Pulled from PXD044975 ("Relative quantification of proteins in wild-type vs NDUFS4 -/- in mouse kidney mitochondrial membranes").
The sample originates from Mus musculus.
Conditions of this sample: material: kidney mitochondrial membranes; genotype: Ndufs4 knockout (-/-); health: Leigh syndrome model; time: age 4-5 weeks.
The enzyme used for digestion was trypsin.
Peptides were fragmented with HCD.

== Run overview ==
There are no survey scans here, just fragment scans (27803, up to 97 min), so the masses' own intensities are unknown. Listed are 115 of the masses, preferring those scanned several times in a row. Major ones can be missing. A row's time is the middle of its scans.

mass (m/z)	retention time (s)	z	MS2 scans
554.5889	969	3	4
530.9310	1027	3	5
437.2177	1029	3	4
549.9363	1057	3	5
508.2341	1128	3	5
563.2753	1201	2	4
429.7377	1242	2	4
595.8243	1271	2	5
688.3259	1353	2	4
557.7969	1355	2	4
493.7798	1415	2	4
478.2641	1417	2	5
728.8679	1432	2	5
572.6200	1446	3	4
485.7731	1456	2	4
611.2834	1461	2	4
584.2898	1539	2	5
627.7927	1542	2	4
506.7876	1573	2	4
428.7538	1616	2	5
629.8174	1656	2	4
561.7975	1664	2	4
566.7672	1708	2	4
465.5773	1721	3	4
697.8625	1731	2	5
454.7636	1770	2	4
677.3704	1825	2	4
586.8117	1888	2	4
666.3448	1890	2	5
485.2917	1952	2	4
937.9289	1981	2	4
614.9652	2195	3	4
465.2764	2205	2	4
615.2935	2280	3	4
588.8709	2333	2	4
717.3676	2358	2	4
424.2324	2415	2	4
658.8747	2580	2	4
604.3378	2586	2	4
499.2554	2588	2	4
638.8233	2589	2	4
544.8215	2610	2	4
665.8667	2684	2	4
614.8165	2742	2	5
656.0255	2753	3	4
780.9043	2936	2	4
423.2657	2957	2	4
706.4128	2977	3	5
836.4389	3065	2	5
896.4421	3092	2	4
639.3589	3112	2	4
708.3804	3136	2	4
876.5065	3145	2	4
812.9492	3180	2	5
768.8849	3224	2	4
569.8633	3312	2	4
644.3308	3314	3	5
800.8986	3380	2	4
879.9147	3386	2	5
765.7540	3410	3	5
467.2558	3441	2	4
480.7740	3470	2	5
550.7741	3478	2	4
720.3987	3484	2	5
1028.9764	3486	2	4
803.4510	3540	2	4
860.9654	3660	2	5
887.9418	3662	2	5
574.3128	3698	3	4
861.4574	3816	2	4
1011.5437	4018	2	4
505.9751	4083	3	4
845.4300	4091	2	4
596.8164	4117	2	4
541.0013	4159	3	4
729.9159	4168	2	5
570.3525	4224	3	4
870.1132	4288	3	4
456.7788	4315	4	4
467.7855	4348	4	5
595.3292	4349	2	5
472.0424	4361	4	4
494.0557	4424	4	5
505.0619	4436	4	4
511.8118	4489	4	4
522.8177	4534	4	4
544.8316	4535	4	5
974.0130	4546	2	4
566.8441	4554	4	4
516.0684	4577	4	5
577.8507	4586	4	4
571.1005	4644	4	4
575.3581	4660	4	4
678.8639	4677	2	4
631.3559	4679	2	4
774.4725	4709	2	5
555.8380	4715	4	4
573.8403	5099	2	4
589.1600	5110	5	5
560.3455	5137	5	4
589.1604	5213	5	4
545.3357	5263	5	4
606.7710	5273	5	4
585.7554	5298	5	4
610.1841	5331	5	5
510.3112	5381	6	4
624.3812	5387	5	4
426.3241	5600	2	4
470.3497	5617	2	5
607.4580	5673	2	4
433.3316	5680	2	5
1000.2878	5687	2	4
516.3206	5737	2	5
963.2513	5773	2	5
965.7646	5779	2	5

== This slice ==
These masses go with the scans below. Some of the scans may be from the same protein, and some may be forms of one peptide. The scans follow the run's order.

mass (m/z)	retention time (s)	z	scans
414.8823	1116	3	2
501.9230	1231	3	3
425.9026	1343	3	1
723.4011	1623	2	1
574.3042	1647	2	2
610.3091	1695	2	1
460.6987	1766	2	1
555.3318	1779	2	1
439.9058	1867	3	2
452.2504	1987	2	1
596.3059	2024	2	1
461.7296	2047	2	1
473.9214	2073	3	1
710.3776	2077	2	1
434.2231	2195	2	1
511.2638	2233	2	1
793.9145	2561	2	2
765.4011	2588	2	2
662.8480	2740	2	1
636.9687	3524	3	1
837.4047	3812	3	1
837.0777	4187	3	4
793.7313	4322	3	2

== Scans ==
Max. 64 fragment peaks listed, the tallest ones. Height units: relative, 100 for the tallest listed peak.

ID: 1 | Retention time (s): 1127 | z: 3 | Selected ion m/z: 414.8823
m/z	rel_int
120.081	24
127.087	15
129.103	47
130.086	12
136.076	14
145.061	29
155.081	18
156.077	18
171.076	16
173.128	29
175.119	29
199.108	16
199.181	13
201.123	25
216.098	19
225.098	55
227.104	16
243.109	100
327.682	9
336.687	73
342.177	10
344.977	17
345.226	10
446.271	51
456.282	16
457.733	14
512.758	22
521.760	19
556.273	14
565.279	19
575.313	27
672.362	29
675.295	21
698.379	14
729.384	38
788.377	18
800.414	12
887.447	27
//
Candidate: ISGASEKDIVHS (prob. 0.99)
Protein: Glutamate dehydrogenase 1, mitochondrial (Glud1, P26443)
Annotated peaks:
y2+: 243.109
y3+: 342.177
y6+: 698.379
y8++: 457.733
y10++: 521.760
y11++: 565.279
b2+: 201.123
b8+: 788.377
y2-H2O+: 225.098
y10-H2O++: 512.758
y11-H2O++: 556.273
a2+: 173.128
int(SGA): 216.098
int(KDIV): 456.282

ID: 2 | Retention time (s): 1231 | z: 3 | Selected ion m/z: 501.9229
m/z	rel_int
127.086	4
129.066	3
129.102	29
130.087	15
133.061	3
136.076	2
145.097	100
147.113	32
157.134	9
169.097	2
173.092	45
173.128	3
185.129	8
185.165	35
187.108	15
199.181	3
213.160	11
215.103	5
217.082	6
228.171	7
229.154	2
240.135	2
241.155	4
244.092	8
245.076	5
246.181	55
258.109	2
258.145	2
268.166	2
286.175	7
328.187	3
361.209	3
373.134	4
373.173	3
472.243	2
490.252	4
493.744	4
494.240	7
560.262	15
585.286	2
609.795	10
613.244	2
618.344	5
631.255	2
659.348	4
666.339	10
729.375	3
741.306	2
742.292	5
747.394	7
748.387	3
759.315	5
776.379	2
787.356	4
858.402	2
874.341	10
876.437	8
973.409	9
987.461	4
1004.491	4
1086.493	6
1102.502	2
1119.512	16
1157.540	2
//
Candidate: TALVDQEEKEDVK (prob. 0.99)
Protein: ATP synthase peripheral stalk subunit d, mitochondrial (Atp5pd, Q9DCX2)
Annotated peaks:
y1+: 147.113
y2+: 246.181
y3+: 361.209
y4+: 490.252
y5+: 618.344
y6+: 747.394
y7+: 876.437
y8+: 1004.491
y9+: 1119.512
y9++: 560.262
y10++: 609.795
y11++: 666.339
b2+: 173.092
b3+: 286.175
y1-H2O+: 129.102
y1-NH3+: 130.087
y2-H2O+: 228.171
y2-NH3+: 229.154
y4-H2O+: 472.243
y6-H2O+: 729.375
y8-NH3+: 987.461
y8-H2O++: 493.744
y8-NH3++: 494.240
y9-NH3+: 1102.502
b3-H2O+: 268.166
a2+: 145.097
int(AL-CO): 157.134
int(AL): 185.129
int(LV-CO): 185.165
int(VD-CO): 187.108
int(LV): 213.160
int(VD): 215.103
int(ED-CO): 217.082
int(EK-H2O): 240.135
int(DQ): 244.092
int(ED): 245.076
int(QE): 258.109
int(EK): 258.145
int(LVD): 328.187
int(DQE): 373.134
int(KED): 373.173

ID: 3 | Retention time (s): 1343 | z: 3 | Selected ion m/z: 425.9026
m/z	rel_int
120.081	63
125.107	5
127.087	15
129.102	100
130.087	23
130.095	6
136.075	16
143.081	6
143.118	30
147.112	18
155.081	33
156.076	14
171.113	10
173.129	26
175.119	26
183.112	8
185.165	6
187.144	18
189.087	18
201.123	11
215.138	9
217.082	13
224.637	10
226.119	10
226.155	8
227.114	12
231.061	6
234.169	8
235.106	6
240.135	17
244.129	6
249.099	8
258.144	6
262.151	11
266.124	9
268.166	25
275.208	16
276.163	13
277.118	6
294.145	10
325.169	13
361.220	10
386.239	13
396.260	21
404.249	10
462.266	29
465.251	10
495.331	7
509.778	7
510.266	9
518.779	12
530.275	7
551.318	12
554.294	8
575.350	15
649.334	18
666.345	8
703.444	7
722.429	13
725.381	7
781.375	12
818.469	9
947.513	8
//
Candidate: KPGLVDDFEKK (prob. 0.99)
Protein: ATP synthase peripheral stalk subunit d, mitochondrial (Atp5pd, Q9DCX2)
Annotated peaks:
y1+: 147.112
y2+: 275.208
y3+: 404.249
y4+: 551.318
y4++: 276.163
y5+: 666.345
y6+: 781.375
b2+: 226.155
b4+: 396.260
b5+: 495.331
b7+: 725.381
y1-H2O+: 129.102
y1-NH3+: 130.087
y3-H2O+: 386.239
int(PGL): 268.166
immonium F: 120.081

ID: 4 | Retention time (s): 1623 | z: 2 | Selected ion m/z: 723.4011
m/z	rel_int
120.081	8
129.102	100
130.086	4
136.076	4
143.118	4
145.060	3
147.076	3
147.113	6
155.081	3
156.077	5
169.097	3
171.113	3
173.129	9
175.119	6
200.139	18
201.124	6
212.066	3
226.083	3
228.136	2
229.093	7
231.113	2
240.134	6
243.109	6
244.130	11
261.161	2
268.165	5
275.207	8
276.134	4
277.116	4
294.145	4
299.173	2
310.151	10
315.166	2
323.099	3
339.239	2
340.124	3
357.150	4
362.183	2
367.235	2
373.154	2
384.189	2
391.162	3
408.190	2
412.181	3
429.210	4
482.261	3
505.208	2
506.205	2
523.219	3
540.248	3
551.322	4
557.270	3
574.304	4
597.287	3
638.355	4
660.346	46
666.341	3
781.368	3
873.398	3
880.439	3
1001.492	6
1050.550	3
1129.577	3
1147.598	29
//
Relative to scan 3, this peptide measures about 170.10 Da heavier. The peaks in common include scan 3's y1+, y2+, y4+, y5+ and y6+.
Candidate: VAKPGLVDDFEKK (prob. 0.99)
Protein: ATP synthase peripheral stalk subunit d, mitochondrial (Atp5pd, Q9DCX2)
Annotated peaks:
y1+: 147.113
y2+: 275.207
y4+: 551.322
y5+: 666.341
y6+: 781.368
y7+: 880.439
y9+: 1050.550
y10+: 1147.598
y10++: 574.304
y11++: 638.355
b2+: 171.113
y1-H2O+: 129.102
y1-NH3+: 130.086
y10-H2O+: 1129.577
a2+: 143.118
int(PGL): 268.165
int(PGLV): 367.235
int(PGLVD): 482.261
int(PGLVDD): 597.287
immonium F: 120.081

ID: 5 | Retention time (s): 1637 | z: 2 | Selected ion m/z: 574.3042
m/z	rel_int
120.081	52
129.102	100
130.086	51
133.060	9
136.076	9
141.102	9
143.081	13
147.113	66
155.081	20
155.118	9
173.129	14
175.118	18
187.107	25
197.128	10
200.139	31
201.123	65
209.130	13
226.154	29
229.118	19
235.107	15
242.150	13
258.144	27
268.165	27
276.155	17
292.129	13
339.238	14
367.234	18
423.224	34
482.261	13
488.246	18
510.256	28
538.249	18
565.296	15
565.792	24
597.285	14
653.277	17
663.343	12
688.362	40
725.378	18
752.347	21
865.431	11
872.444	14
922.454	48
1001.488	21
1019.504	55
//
Relative to scan 3, the neutral mass is about 128.09 Da lighter. The peaks in common include that scan's b2+, b7+ and y1+. Shifted by that mass: scan 3's y3+ to 276.155 (y2+ here), y4+ to 423.224 (y3+ here), y5+ to 538.249 (y4+ here), y6+ to 653.277 (y5+ here).
Candidate: KPGLVDDFEK (prob. 0.99)
Protein: ATP synthase peripheral stalk subunit d, mitochondrial (Atp5pd, Q9DCX2)
Annotated peaks:
y1+: 147.113
y2+: 276.155
y3+: 423.224
y4+: 538.249
y5+: 653.277
y6+: 752.347
y7+: 865.431
y8+: 922.454
y9+: 1019.504
y9++: 510.256
b2+: 226.154
b7+: 725.378
b8+: 872.444
b9+: 1001.488
y1-H2O+: 129.102
y1-NH3+: 130.086
y2-H2O+: 258.144
b2-NH3+: 209.130
parent-H2O++: 565.296
parent-NH3++: 565.792
int(PG): 155.081
int(PGL): 268.165
int(PGLV): 367.234
int(PGLVD): 482.261
int(PGLVDD): 597.285
immonium F: 120.081

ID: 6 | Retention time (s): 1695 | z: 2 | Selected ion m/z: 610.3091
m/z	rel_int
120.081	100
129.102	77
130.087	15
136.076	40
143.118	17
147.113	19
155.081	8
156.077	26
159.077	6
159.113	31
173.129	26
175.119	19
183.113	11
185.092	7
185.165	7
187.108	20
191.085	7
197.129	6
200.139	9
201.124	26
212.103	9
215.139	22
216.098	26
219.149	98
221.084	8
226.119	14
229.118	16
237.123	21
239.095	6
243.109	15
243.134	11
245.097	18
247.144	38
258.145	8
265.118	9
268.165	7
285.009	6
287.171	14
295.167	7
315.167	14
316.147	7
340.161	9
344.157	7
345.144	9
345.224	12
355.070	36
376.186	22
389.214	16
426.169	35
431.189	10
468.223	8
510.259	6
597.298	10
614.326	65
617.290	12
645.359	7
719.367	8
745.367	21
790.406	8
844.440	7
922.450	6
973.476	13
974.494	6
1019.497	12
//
Candidate: FVEVMPQNQK (prob. 0.99)
Protein: ATP synthase peripheral stalk subunit d, mitochondrial (Atp5pd, Q9DCX2)
Annotated peaks:
y1+: 147.113
y3+: 389.214
y5+: 614.326
y6+: 745.367
y7+: 844.440
y8+: 973.476
b2+: 247.144
b3+: 376.186
y1-H2O+: 129.102
y1-NH3+: 130.087
y2-NH3+: 258.145
y5-NH3+: 597.298
a2+: 219.149
int(PQN): 340.161
int(PQNQ): 468.223
immonium F: 120.081

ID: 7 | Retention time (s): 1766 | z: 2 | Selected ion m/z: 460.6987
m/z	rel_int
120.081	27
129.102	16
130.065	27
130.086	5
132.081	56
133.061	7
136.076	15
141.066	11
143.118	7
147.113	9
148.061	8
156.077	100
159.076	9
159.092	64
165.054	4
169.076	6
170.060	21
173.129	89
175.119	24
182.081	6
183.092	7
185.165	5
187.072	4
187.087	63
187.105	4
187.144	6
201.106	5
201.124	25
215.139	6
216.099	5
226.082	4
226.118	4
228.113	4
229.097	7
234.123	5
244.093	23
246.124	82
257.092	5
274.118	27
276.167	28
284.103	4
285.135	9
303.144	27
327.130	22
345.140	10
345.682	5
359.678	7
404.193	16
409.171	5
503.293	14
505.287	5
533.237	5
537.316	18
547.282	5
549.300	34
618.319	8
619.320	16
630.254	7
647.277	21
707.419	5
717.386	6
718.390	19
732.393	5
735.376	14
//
Candidate: SWNETFH (prob. 0.98)
Protein: ATP synthase peripheral stalk subunit d, mitochondrial (Atp5pd, Q9DCX2)
Annotated peaks:
y1+: 156.077
y2+: 303.144
y3+: 404.193
y4+: 533.237
y5+: 647.277
b2+: 274.118
y2-H2O+: 285.135
y5-NH3+: 630.254
a2+: 246.124
int(NET-H2O): 327.130
int(NET): 345.140
immonium F: 120.081
immonium W: 159.092

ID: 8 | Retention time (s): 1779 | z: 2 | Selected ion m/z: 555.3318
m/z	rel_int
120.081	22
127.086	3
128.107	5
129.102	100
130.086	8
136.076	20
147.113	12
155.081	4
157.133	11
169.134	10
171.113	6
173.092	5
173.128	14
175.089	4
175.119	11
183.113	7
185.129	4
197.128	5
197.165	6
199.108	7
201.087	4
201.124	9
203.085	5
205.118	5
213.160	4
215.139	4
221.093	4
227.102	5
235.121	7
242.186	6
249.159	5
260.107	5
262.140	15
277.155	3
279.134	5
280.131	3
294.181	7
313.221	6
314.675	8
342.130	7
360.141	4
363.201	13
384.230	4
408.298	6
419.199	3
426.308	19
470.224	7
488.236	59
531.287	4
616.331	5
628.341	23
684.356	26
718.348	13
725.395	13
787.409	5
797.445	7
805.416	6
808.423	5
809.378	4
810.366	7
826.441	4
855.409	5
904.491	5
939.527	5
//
Candidate: ALKIPVPEDK (prob. 0.99)
Protein: ATP synthase peripheral stalk subunit d, mitochondrial (Atp5pd, Q9DCX2)
Annotated peaks:
y1+: 147.113
y2+: 262.140
y4+: 488.236
y6+: 684.356
y7+: 797.445
b2+: 185.129
b3+: 313.221
b4+: 426.308
y1-H2O+: 129.102
y1-NH3+: 130.086
y4-H2O+: 470.224
b4-H2O+: 408.298
a2+: 157.133
int(PVP): 294.181
int(PED): 342.130

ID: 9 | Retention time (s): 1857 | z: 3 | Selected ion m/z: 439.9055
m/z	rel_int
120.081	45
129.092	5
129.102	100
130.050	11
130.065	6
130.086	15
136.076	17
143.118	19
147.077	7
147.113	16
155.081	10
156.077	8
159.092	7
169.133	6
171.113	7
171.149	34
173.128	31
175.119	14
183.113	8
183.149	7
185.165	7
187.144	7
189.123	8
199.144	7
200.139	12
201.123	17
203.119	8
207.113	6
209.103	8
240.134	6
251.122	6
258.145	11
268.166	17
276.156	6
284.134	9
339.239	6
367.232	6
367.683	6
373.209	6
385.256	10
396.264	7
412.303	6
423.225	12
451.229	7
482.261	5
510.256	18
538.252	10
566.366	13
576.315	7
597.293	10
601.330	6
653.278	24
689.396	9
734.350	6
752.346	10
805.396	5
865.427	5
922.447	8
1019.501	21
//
Relative to scan 4, this peptide measures about 128.09 Da lighter. The peaks in common include that scan's b2+ and y1+. Shifted by that mass: that scan's y4+ to 423.225 (y3+ here), y5+ to 538.252 (y4+ here), y6+ to 653.278 (y5+ here), y7+ to 752.346 (y6+ here), y9+ to 922.447 (y8+ here).
Candidate: VAKPGLVDDFEK (prob. 0.99)
Protein: ATP synthase peripheral stalk subunit d, mitochondrial (Atp5pd, Q9DCX2)
Annotated peaks:
y1+: 147.113
y2+: 276.156
y3+: 423.225
y4+: 538.252
y5+: 653.278
y6+: 752.346
y7+: 865.427
y8+: 922.447
y9+: 1019.501
y9++: 510.256
b2+: 171.113
b4+: 396.264
b6+: 566.366
y1-H2O+: 129.102
y1-NH3+: 130.086
y2-H2O+: 258.145
a2+: 143.118
int(PGL): 268.166
int(PGLV): 367.232
int(PGLVD): 482.261
immonium F: 120.081

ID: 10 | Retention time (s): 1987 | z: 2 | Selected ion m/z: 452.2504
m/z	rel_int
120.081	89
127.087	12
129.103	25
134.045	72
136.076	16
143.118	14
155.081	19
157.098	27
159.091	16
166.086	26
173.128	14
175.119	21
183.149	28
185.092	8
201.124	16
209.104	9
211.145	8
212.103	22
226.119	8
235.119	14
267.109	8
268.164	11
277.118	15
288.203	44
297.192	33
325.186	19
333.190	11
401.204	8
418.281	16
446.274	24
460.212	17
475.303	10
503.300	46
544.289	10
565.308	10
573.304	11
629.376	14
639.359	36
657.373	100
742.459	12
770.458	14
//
Candidate: KGFIGPGID (prob. 0.98)
Protein: Glutamate dehydrogenase 1, mitochondrial (Glud1, P26443)
Annotated peaks:
y1+: 134.045
y4+: 401.204
b3+: 333.190
b4+: 446.274
b5+: 503.300
b7+: 657.373
b8+: 770.458
b7-H2O+: 639.359
a4+: 418.281
a5+: 475.303
a7+: 629.376
a8+: 742.459
int(GP-CO): 127.087
int(GP): 155.081
int(GPG): 212.103
int(IGP): 268.164
int(IGPG): 325.186
immonium F: 120.081

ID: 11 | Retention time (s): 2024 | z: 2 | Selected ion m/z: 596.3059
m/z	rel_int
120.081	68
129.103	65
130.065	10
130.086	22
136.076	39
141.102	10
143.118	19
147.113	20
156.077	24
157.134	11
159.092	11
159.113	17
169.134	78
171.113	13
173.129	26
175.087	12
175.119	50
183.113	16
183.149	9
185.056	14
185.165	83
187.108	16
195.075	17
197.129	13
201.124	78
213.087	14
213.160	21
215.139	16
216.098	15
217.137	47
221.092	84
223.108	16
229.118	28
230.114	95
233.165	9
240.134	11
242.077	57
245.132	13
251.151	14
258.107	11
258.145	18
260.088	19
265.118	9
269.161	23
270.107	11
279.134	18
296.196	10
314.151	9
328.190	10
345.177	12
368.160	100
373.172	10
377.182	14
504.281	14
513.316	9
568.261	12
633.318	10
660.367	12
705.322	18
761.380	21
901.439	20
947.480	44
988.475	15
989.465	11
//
Candidate: LMSVQESLER (prob. 0.85) / something else (prob. 0.15)
Protein: Glutamate dehydrogenase 1, mitochondrial (Glud1, P26443)
Annotated peaks:
y1+: 175.119
y4+: 504.281
y5+: 633.318
y6+: 761.380
y8+: 947.480
b2+: 245.132
b3-H2O+: 314.151
a2+: 217.137

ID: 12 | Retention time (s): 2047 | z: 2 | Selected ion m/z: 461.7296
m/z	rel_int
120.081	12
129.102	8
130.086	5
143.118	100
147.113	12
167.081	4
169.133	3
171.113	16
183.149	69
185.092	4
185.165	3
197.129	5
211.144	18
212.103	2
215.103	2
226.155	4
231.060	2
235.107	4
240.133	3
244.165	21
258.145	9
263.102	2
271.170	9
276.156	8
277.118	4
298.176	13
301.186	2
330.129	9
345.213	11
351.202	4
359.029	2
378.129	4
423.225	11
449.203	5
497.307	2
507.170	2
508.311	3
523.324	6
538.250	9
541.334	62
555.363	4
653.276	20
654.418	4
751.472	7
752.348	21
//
Against scan 5, this peptide measures about 225.15 Da lighter. Recurring here: scan 5's y1+, y2+, y3+, y4+, y5+ and y6+.
Candidate: GLVDDFEK (prob. 0.99)
Protein: ATP synthase peripheral stalk subunit d, mitochondrial (Atp5pd, Q9DCX2)
Annotated peaks:
y1+: 147.113
y2+: 276.156
y3+: 423.225
y4+: 538.250
y5+: 653.276
y6+: 752.348
b2+: 171.113
y1-H2O+: 129.102
y1-NH3+: 130.086
y2-H2O+: 258.145
a2+: 143.118
int(VD): 215.103
int(DD): 231.060
int(DF-CO): 235.107
int(DF): 263.102
int(FE): 277.118
int(VDD): 330.129
int(DDF): 378.129
int(DDFE): 507.170
immonium F: 120.081

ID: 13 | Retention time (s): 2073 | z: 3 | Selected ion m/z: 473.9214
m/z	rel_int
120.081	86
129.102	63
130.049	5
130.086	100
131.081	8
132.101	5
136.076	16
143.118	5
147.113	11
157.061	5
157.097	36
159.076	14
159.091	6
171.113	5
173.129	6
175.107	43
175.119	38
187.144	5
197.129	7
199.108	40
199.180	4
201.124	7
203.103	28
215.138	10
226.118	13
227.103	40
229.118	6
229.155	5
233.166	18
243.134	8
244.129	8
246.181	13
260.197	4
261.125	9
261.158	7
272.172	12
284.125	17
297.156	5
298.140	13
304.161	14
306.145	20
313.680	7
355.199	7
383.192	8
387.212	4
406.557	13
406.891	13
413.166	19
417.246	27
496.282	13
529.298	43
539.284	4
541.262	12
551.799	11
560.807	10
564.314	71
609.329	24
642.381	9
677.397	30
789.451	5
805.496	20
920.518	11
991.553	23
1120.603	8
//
Candidate: TTPEADKIFLER (prob. 0.99)
Protein: Glutamate dehydrogenase 1, mitochondrial (Glud1, P26443)
Annotated peaks:
y1+: 175.119
y2+: 304.161
y3+: 417.246
y4+: 564.314
y5+: 677.397
y6+: 805.496
y7+: 920.518
y8+: 991.553
y8++: 496.282
y9+: 1120.603
y9++: 560.807
y10++: 609.329
y10+++: 406.557
b2+: 203.103
y9-H2O++: 551.799
a2+: 175.107
int(PEA): 298.140
int(PEAD): 413.166
int(PEADK): 541.262
immonium F: 120.081
y10+++ 13C: 406.891

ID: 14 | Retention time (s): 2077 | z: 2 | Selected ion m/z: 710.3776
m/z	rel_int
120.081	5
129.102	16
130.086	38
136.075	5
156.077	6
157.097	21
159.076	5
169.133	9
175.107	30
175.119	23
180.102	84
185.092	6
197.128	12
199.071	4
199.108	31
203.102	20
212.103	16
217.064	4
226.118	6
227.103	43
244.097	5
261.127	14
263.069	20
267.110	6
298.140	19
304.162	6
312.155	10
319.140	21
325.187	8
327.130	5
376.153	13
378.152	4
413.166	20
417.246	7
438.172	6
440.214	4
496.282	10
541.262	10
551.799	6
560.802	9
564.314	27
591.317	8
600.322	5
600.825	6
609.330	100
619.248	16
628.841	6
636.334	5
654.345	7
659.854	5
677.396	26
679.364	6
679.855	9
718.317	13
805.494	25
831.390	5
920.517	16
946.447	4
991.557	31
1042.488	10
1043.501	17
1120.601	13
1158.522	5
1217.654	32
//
Same neutral mass as scan 13, at another charge and at about the same time. Shared peaks include scan 13's y5+, y6+, y7+, y8+, y8++, y9+, y9++ and y10++.
Candidate: TTPEADKIFLER (prob. 0.99)
Protein: Glutamate dehydrogenase 1, mitochondrial (Glud1, P26443)
Annotated peaks:
y1+: 175.119
y2+: 304.162
y3+: 417.246
y4+: 564.314
y5+: 677.396
y6+: 805.494
y7+: 920.517
y8+: 991.557
y8++: 496.282
y9+: 1120.601
y9++: 560.802
y10+: 1217.654
y10++: 609.330
y11++: 659.854
b2+: 203.102
y9-H2O++: 551.799
y10-H2O++: 600.322
b2-H2O+: 185.092
a2+: 175.107
int(TP): 199.108
int(PE): 227.103
int(PEA): 298.140
int(PEAD): 413.166
int(PEADK): 541.262
int(PEADKI): 654.345
immonium F: 120.081
y10-H2O++ 13C: 600.825

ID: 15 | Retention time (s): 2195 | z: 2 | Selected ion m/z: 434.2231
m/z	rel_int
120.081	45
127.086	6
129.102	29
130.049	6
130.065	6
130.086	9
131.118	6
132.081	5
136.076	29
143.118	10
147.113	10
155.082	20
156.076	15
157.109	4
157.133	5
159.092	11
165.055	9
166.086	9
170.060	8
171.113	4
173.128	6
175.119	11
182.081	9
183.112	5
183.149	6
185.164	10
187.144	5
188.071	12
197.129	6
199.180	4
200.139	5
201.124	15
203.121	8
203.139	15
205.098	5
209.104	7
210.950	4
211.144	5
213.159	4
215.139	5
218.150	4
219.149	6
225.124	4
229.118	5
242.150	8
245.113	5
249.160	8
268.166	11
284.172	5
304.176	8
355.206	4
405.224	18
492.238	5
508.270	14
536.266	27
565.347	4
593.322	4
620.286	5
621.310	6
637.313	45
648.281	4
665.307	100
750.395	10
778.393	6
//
Candidate: RFTMELA (prob. 0.95)
Protein: Glutamate dehydrogenase 1, mitochondrial (Glud1, P26443)
Annotated peaks:
y2+: 203.139
b2+: 304.176
b3+: 405.224
b4+: 536.266
b5+: 665.307
b6+: 778.393
b5-NH3+: 648.281
a4+: 508.270
a5+: 637.313
a6+: 750.395
immonium F: 120.081

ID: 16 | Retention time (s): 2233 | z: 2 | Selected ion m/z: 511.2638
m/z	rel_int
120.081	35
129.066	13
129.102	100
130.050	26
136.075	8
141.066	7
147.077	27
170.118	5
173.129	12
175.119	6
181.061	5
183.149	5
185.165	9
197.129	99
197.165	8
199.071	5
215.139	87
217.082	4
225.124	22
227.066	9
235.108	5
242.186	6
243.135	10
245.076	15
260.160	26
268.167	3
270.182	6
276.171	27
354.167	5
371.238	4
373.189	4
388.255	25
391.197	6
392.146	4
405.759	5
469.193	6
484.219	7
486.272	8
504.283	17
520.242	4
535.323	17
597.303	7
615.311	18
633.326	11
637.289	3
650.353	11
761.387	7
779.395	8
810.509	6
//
Candidate: ELEDFKLQ (prob. 0.99)
Protein: Glutamate dehydrogenase 1, mitochondrial (Glud1, P26443)
Annotated peaks:
y1+: 147.077
y2+: 260.160
y3+: 388.255
y4+: 535.323
y4++: 268.167
y5+: 650.353
y6+: 779.395
b2+: 243.135
y1-H2O+: 129.066
y1-NH3+: 130.050
y5-NH3+: 633.326
y6-H2O+: 761.387
b2-H2O+: 225.124
b3-H2O+: 354.167
b4-H2O+: 469.193
a2+: 215.139
int(ED-CO): 217.082
int(ED-H2O): 227.066
int(KL): 242.186
int(ED): 245.076
int(FK): 276.171
int(DFK): 391.197
int(EDF): 392.146
int(DFKL): 504.283
int(EDFK): 520.242
immonium F: 120.081

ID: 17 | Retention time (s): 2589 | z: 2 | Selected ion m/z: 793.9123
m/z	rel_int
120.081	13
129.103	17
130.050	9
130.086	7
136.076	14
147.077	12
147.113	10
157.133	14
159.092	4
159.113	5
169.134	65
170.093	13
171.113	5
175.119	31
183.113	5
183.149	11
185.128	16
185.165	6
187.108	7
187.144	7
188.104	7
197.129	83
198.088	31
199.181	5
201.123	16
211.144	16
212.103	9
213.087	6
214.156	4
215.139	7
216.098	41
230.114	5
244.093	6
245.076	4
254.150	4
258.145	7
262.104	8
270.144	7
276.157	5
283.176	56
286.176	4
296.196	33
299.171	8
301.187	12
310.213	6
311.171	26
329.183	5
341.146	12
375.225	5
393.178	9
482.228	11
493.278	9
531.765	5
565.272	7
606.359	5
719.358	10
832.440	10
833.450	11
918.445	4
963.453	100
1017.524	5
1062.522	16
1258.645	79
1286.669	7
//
Candidate: GGTIPVVPTAEFQDR (prob. 0.90)
Protein: Glutamate dehydrogenase 1, mitochondrial (Glud1, P26443)
Annotated peaks:
y1+: 175.119
y4+: 565.272
y8+: 963.453
y8++: 482.228
y9+: 1062.522
y9++: 531.765
y11+: 1258.645
b3+: 216.098
b4+: 329.183
b3-H2O+: 198.088
b4-H2O+: 311.171
b7-H2O+: 606.359
a3+: 188.104
a4+: 301.187
int(PTA): 270.144
int(PVV): 296.196
int(IPV): 310.213
immonium F: 120.081

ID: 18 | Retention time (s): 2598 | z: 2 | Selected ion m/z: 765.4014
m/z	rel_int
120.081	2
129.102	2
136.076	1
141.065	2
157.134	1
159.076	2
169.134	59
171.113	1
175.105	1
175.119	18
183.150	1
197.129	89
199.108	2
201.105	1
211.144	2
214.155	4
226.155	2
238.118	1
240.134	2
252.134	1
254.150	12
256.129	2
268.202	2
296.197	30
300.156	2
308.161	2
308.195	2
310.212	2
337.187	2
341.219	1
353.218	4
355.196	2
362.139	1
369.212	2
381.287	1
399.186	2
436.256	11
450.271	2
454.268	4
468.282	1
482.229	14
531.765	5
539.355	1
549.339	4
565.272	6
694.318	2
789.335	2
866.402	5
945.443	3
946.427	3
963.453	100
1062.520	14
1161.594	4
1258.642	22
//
Relative to scan 17, the neutral mass is about 57.02 Da lighter. Recurring here: that scan's y1+, y4+, y8+, y8++, y9+, y9++ and y11+. Moved by the same mass: that scan's b3+ to 159.076 (b2+ here).
Candidate: GTIPVVPTAEFQDR (prob. 0.99)
Protein: Glutamate dehydrogenase 1, mitochondrial (Glud1, P26443)
Annotated peaks:
y1+: 175.119
y4+: 565.272
y5+: 694.318
y7+: 866.402
y8+: 963.453
y8++: 482.229
y9+: 1062.520
y9++: 531.765
y10+: 1161.594
y11+: 1258.642
b2+: 159.076
b4+: 369.212
b5+: 468.282
y8-H2O+: 945.443
y8-NH3+: 946.427
b2-H2O+: 141.065
b3-H2O+: 254.150
b5-H2O+: 450.271
b6-H2O+: 549.339
a4+: 341.219
int(PV-CO): 169.134
int(PT-CO): 171.113
int(IP-CO): 183.150
int(PV): 197.129
int(PT): 199.108
int(IP): 211.144
int(PVV): 296.197
int(IPV): 310.212
int(PTAE): 399.186
immonium F: 120.081

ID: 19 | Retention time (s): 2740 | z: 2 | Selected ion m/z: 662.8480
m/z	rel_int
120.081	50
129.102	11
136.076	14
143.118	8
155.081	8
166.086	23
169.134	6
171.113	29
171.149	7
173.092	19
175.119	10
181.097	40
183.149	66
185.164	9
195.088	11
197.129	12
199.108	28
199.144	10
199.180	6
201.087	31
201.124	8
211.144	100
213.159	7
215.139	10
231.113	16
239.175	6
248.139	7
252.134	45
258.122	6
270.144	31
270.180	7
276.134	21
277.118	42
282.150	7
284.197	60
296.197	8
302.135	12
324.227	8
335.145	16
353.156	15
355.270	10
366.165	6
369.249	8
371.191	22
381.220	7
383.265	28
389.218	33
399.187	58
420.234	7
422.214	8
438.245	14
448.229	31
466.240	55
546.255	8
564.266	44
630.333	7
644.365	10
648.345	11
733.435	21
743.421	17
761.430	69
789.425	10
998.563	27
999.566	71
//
Candidate: HGGTIPVVPTAEF (prob. 0.99)
Protein: Glutamate dehydrogenase 1, mitochondrial (Glud1, P26443)
Annotated peaks:
y1+: 166.086
y3+: 366.165
y5+: 564.266
b2+: 195.088
b4+: 353.156
b5+: 466.240
b6++: 282.150
b8+: 761.430
b8++: 381.220
y2-H2O+: 277.118
y5-H2O+: 546.255
b4-H2O+: 335.145
b5-H2O+: 448.229
b8-H2O+: 743.421
a5+: 438.245
a8+: 733.435
int(PTA-H2O): 252.134
int(PTA): 270.144
int(PVV): 296.197
int(TAE): 302.135
int(PTAE): 399.187
immonium F: 120.081

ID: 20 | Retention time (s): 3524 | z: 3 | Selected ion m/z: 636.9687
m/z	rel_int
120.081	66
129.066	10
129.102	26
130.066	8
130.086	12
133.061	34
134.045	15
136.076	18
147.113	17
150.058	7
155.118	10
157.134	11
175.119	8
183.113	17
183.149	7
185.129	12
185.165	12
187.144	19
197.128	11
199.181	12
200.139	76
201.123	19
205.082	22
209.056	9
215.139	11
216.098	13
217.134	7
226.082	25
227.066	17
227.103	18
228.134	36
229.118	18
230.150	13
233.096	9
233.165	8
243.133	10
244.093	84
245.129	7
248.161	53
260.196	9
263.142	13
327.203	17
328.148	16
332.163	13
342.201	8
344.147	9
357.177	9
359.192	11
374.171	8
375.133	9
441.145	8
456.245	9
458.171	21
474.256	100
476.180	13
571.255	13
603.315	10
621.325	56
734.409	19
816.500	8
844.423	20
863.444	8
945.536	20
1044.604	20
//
Candidate: DQMTIDDLNEIFPETK (prob. 0.99)
Protein: ATP synthase peripheral stalk subunit d, mitochondrial (Atp5pd, Q9DCX2)
Annotated peaks:
y1+: 147.113
y2+: 248.161
y4+: 474.256
y5+: 621.325
y6+: 734.409
y7+: 863.444
b2+: 244.093
b3+: 375.133
b4+: 476.180
y1-H2O+: 129.102
y1-NH3+: 130.086
y2-H2O+: 230.150
y3-H2O+: 359.192
y4-H2O+: 456.245
y4-NH3++: 229.118
b2-H2O+: 226.082
b2-NH3+: 227.066
b4-H2O+: 458.171
b5-H2O+: 571.255
a2+: 216.098
int(TI-CO): 187.144
int(TI-H2O): 197.128
int(LN-CO): 200.139
int(TI): 215.139
int(FP-CO): 217.134
int(PE): 227.103
int(LN): 228.134
int(MT): 233.096
int(EI): 243.133
int(FP): 245.129
int(PET): 328.148
int(IDD): 344.147
int(LNE): 357.177
int(FPE): 374.171
immonium F: 120.081

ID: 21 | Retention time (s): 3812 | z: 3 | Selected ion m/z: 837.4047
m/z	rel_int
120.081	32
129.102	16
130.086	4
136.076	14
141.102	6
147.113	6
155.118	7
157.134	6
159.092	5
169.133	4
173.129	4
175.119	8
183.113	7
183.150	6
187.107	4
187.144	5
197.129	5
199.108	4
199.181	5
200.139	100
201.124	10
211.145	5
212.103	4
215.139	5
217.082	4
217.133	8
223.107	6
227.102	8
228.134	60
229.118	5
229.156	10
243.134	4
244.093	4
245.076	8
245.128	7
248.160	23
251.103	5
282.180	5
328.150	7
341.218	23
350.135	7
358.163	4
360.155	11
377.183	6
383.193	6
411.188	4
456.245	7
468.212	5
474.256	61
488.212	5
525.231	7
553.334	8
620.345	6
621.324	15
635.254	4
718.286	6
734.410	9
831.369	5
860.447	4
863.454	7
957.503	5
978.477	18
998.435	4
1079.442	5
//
Relative to scan 20, this peptide measures about 601.31 Da heavier. Shared peaks include that scan's y1+, y2+, y4+, y5+, y6+ and y7+.
Candidate: NIIPFDQM[+15.9949]TIDDLN[+0.9840]EIFPETK (prob. 0.90)
Protein: ATP synthase peripheral stalk subunit d, mitochondrial (Atp5pd, Q9DCX2)
Annotated peaks:
y1+: 147.113
y2+: 248.160
y4+: 474.256
y5+: 621.324
y6+: 734.410
y7+: 863.454
y8+: 978.477
b2+: 228.134
b3+: 341.218
y1-H2O+: 129.102
y1-NH3+: 130.086
y4-H2O+: 456.245
y4-NH3++: 229.118
a2+: 200.139
int(IP-CO): 183.150
int(TI-CO): 187.144
int(TI-H2O): 197.129
int(PE-CO): 199.108
int(IP): 211.145
int(TI): 215.139
int(N[+0.9840]E-CO): 217.082
int(PF-CO): 217.133
int(PE): 227.102
int(EI): 243.134
int(DQ): 244.093
int(N[+0.9840]E): 245.076
int(PF): 245.128
int(PET): 328.150
int(LN[+0.9840]E): 358.163
int(PFD): 360.155
int(PFDQ): 488.212
int(PFDQM[+15.9949]): 635.254
immonium F: 120.081

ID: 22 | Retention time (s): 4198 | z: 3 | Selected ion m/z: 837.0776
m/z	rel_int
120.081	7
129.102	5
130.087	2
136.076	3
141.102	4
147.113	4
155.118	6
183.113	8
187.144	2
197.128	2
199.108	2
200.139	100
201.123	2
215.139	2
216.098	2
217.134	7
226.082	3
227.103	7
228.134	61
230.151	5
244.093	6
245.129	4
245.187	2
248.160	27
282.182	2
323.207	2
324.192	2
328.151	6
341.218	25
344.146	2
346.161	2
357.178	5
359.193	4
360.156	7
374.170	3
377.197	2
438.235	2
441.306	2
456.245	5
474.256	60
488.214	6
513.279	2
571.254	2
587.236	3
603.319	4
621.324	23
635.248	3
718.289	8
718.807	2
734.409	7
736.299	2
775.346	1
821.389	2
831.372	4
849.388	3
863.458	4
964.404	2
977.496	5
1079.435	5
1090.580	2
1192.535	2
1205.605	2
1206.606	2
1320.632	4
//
Against scan 21, the neutral mass is about 0.98 Da lighter. Shared peaks include that scan's b2+, b3+, y1+, y2+, y4+, y5+, y6+ and y7+. Shifted by that mass: that scan's y8+ to 977.496.
Candidate: NIIPFDQM[+15.9949]TIDDLNEIFPETK (prob. 0.99)
Protein: ATP synthase peripheral stalk subunit d, mitochondrial (Atp5pd, Q9DCX2)
Annotated peaks:
y1+: 147.113
y2+: 248.160
y4+: 474.256
y5+: 621.324
y6+: 734.409
y7+: 863.458
y8+: 977.496
y9+: 1090.580
y10+: 1205.605
y11+: 1320.632
b2+: 228.134
b3+: 341.218
y1-H2O+: 129.102
y1-NH3+: 130.087
y2-H2O+: 230.151
y3-H2O+: 359.193
y4-H2O+: 456.245
y5-H2O+: 603.319
b3-H2O+: 323.207
b3-NH3+: 324.192
a2+: 200.139
int(TI-CO): 187.144
int(TI-H2O): 197.128
int(PE-CO): 199.108
int(TI): 215.139
int(DQ-CO): 216.098
int(PF-CO): 217.134
int(PE): 227.103
int(DQ): 244.093
int(PF): 245.129
int(PET): 328.151
int(IDD): 344.146
int(LNE): 357.178
int(PFD): 360.156
int(FPE): 374.170
int(PFDQ): 488.214
int(PFDQM[+15.9949]): 635.248
int(PFDQM[+15.9949]T): 736.299
immonium F: 120.081
y10+ 13C: 1206.606

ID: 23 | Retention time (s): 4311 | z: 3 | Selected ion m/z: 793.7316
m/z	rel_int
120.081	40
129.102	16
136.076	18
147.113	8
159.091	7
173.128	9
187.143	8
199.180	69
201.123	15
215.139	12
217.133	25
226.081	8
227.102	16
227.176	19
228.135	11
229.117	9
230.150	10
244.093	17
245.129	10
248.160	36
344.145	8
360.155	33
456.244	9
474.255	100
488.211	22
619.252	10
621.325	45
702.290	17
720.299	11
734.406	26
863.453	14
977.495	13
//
Against scan 20, the neutral mass is about 470.29 Da heavier. Shared peaks include that scan's y1+, y2+, y4+, y5+, y6+ and y7+.
Candidate: IIPFDQMTIDDLNEIFPETK (prob. 0.90)
Protein: ATP synthase peripheral stalk subunit d, mitochondrial (Atp5pd, Q9DCX2)
Annotated peaks:
y1+: 147.113
y2+: 248.160
y4+: 474.255
y5+: 621.325
y6+: 734.406
y7+: 863.453
y8+: 977.495
b2+: 227.176
y1-H2O+: 129.102
y2-H2O+: 230.150
y4-H2O+: 456.244
y4-NH3++: 229.117
a2+: 199.180
int(TI-CO): 187.143
int(TI): 215.139
int(PF-CO): 217.133
int(PE): 227.102
int(LN): 228.135
int(DQ): 244.093
int(PF): 245.129
int(IDD): 344.145
int(PFD): 360.155
int(PFDQ): 488.211
int(PFDQM): 619.252
int(PFDQMT): 720.299
immonium F: 120.081

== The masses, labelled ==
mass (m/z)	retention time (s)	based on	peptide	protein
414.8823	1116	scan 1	ISGASEKDIVHS	Glud1
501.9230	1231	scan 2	TALVDQEEKEDVK	Atp5pd
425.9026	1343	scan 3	KPGLVDDFEKK	Atp5pd
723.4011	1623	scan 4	VAKPGLVDDFEKK	Atp5pd
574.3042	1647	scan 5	KPGLVDDFEK	Atp5pd
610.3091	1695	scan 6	FVEVMPQNQK	Atp5pd
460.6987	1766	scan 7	SWNETFH	Atp5pd
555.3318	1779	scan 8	ALKIPVPEDK	Atp5pd
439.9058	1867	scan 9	VAKPGLVDDFEK	Atp5pd
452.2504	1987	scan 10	KGFIGPGID	Glud1
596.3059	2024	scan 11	LMSVQESLER	Glud1
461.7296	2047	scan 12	GLVDDFEK	Atp5pd
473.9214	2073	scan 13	TTPEADKIFLER	Glud1
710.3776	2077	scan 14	TTPEADKIFLER	Glud1
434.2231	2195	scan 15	RFTMELA	Glud1
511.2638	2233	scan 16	ELEDFKLQ	Glud1
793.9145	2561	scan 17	GGTIPVVPTAEFQDR	Glud1
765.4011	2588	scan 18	GTIPVVPTAEFQDR	Glud1
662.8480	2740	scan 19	HGGTIPVVPTAEF	Glud1
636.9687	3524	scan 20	DQMTIDDLNEIFPETK	Atp5pd
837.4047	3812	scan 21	NIIPFDQM[+15.9949]TIDDLN[+0.9840]EIFPETK	Atp5pd
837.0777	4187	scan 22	NIIPFDQM[+15.9949]TIDDLNEIFPETK	Atp5pd
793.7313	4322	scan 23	IIPFDQMTIDDLNEIFPETK	Atp5pd

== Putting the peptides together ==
- Scans 1, 10, 11, 13, 14, 15, 16, 17, 18 and 19: 9 peptides of Glutamate dehydrogenase 1, mitochondrial (Glud1, P26443). These scans cover residues 204-210, 212-220, 347-354, 409-420, 467-476 and 481-508 of its 558 residues.
- Scans 2, 3, 4, 5, 6, 7, 8, 9, 12, 20, 21, 22 and 23: 12 peptides of ATP synthase peripheral stalk subunit d, mitochondrial (Atp5pd, Q9DCX2). These scans cover residues 16-25, 33-39, 61-73, 76-85, 87-99 and 124-144 of its 161 residues.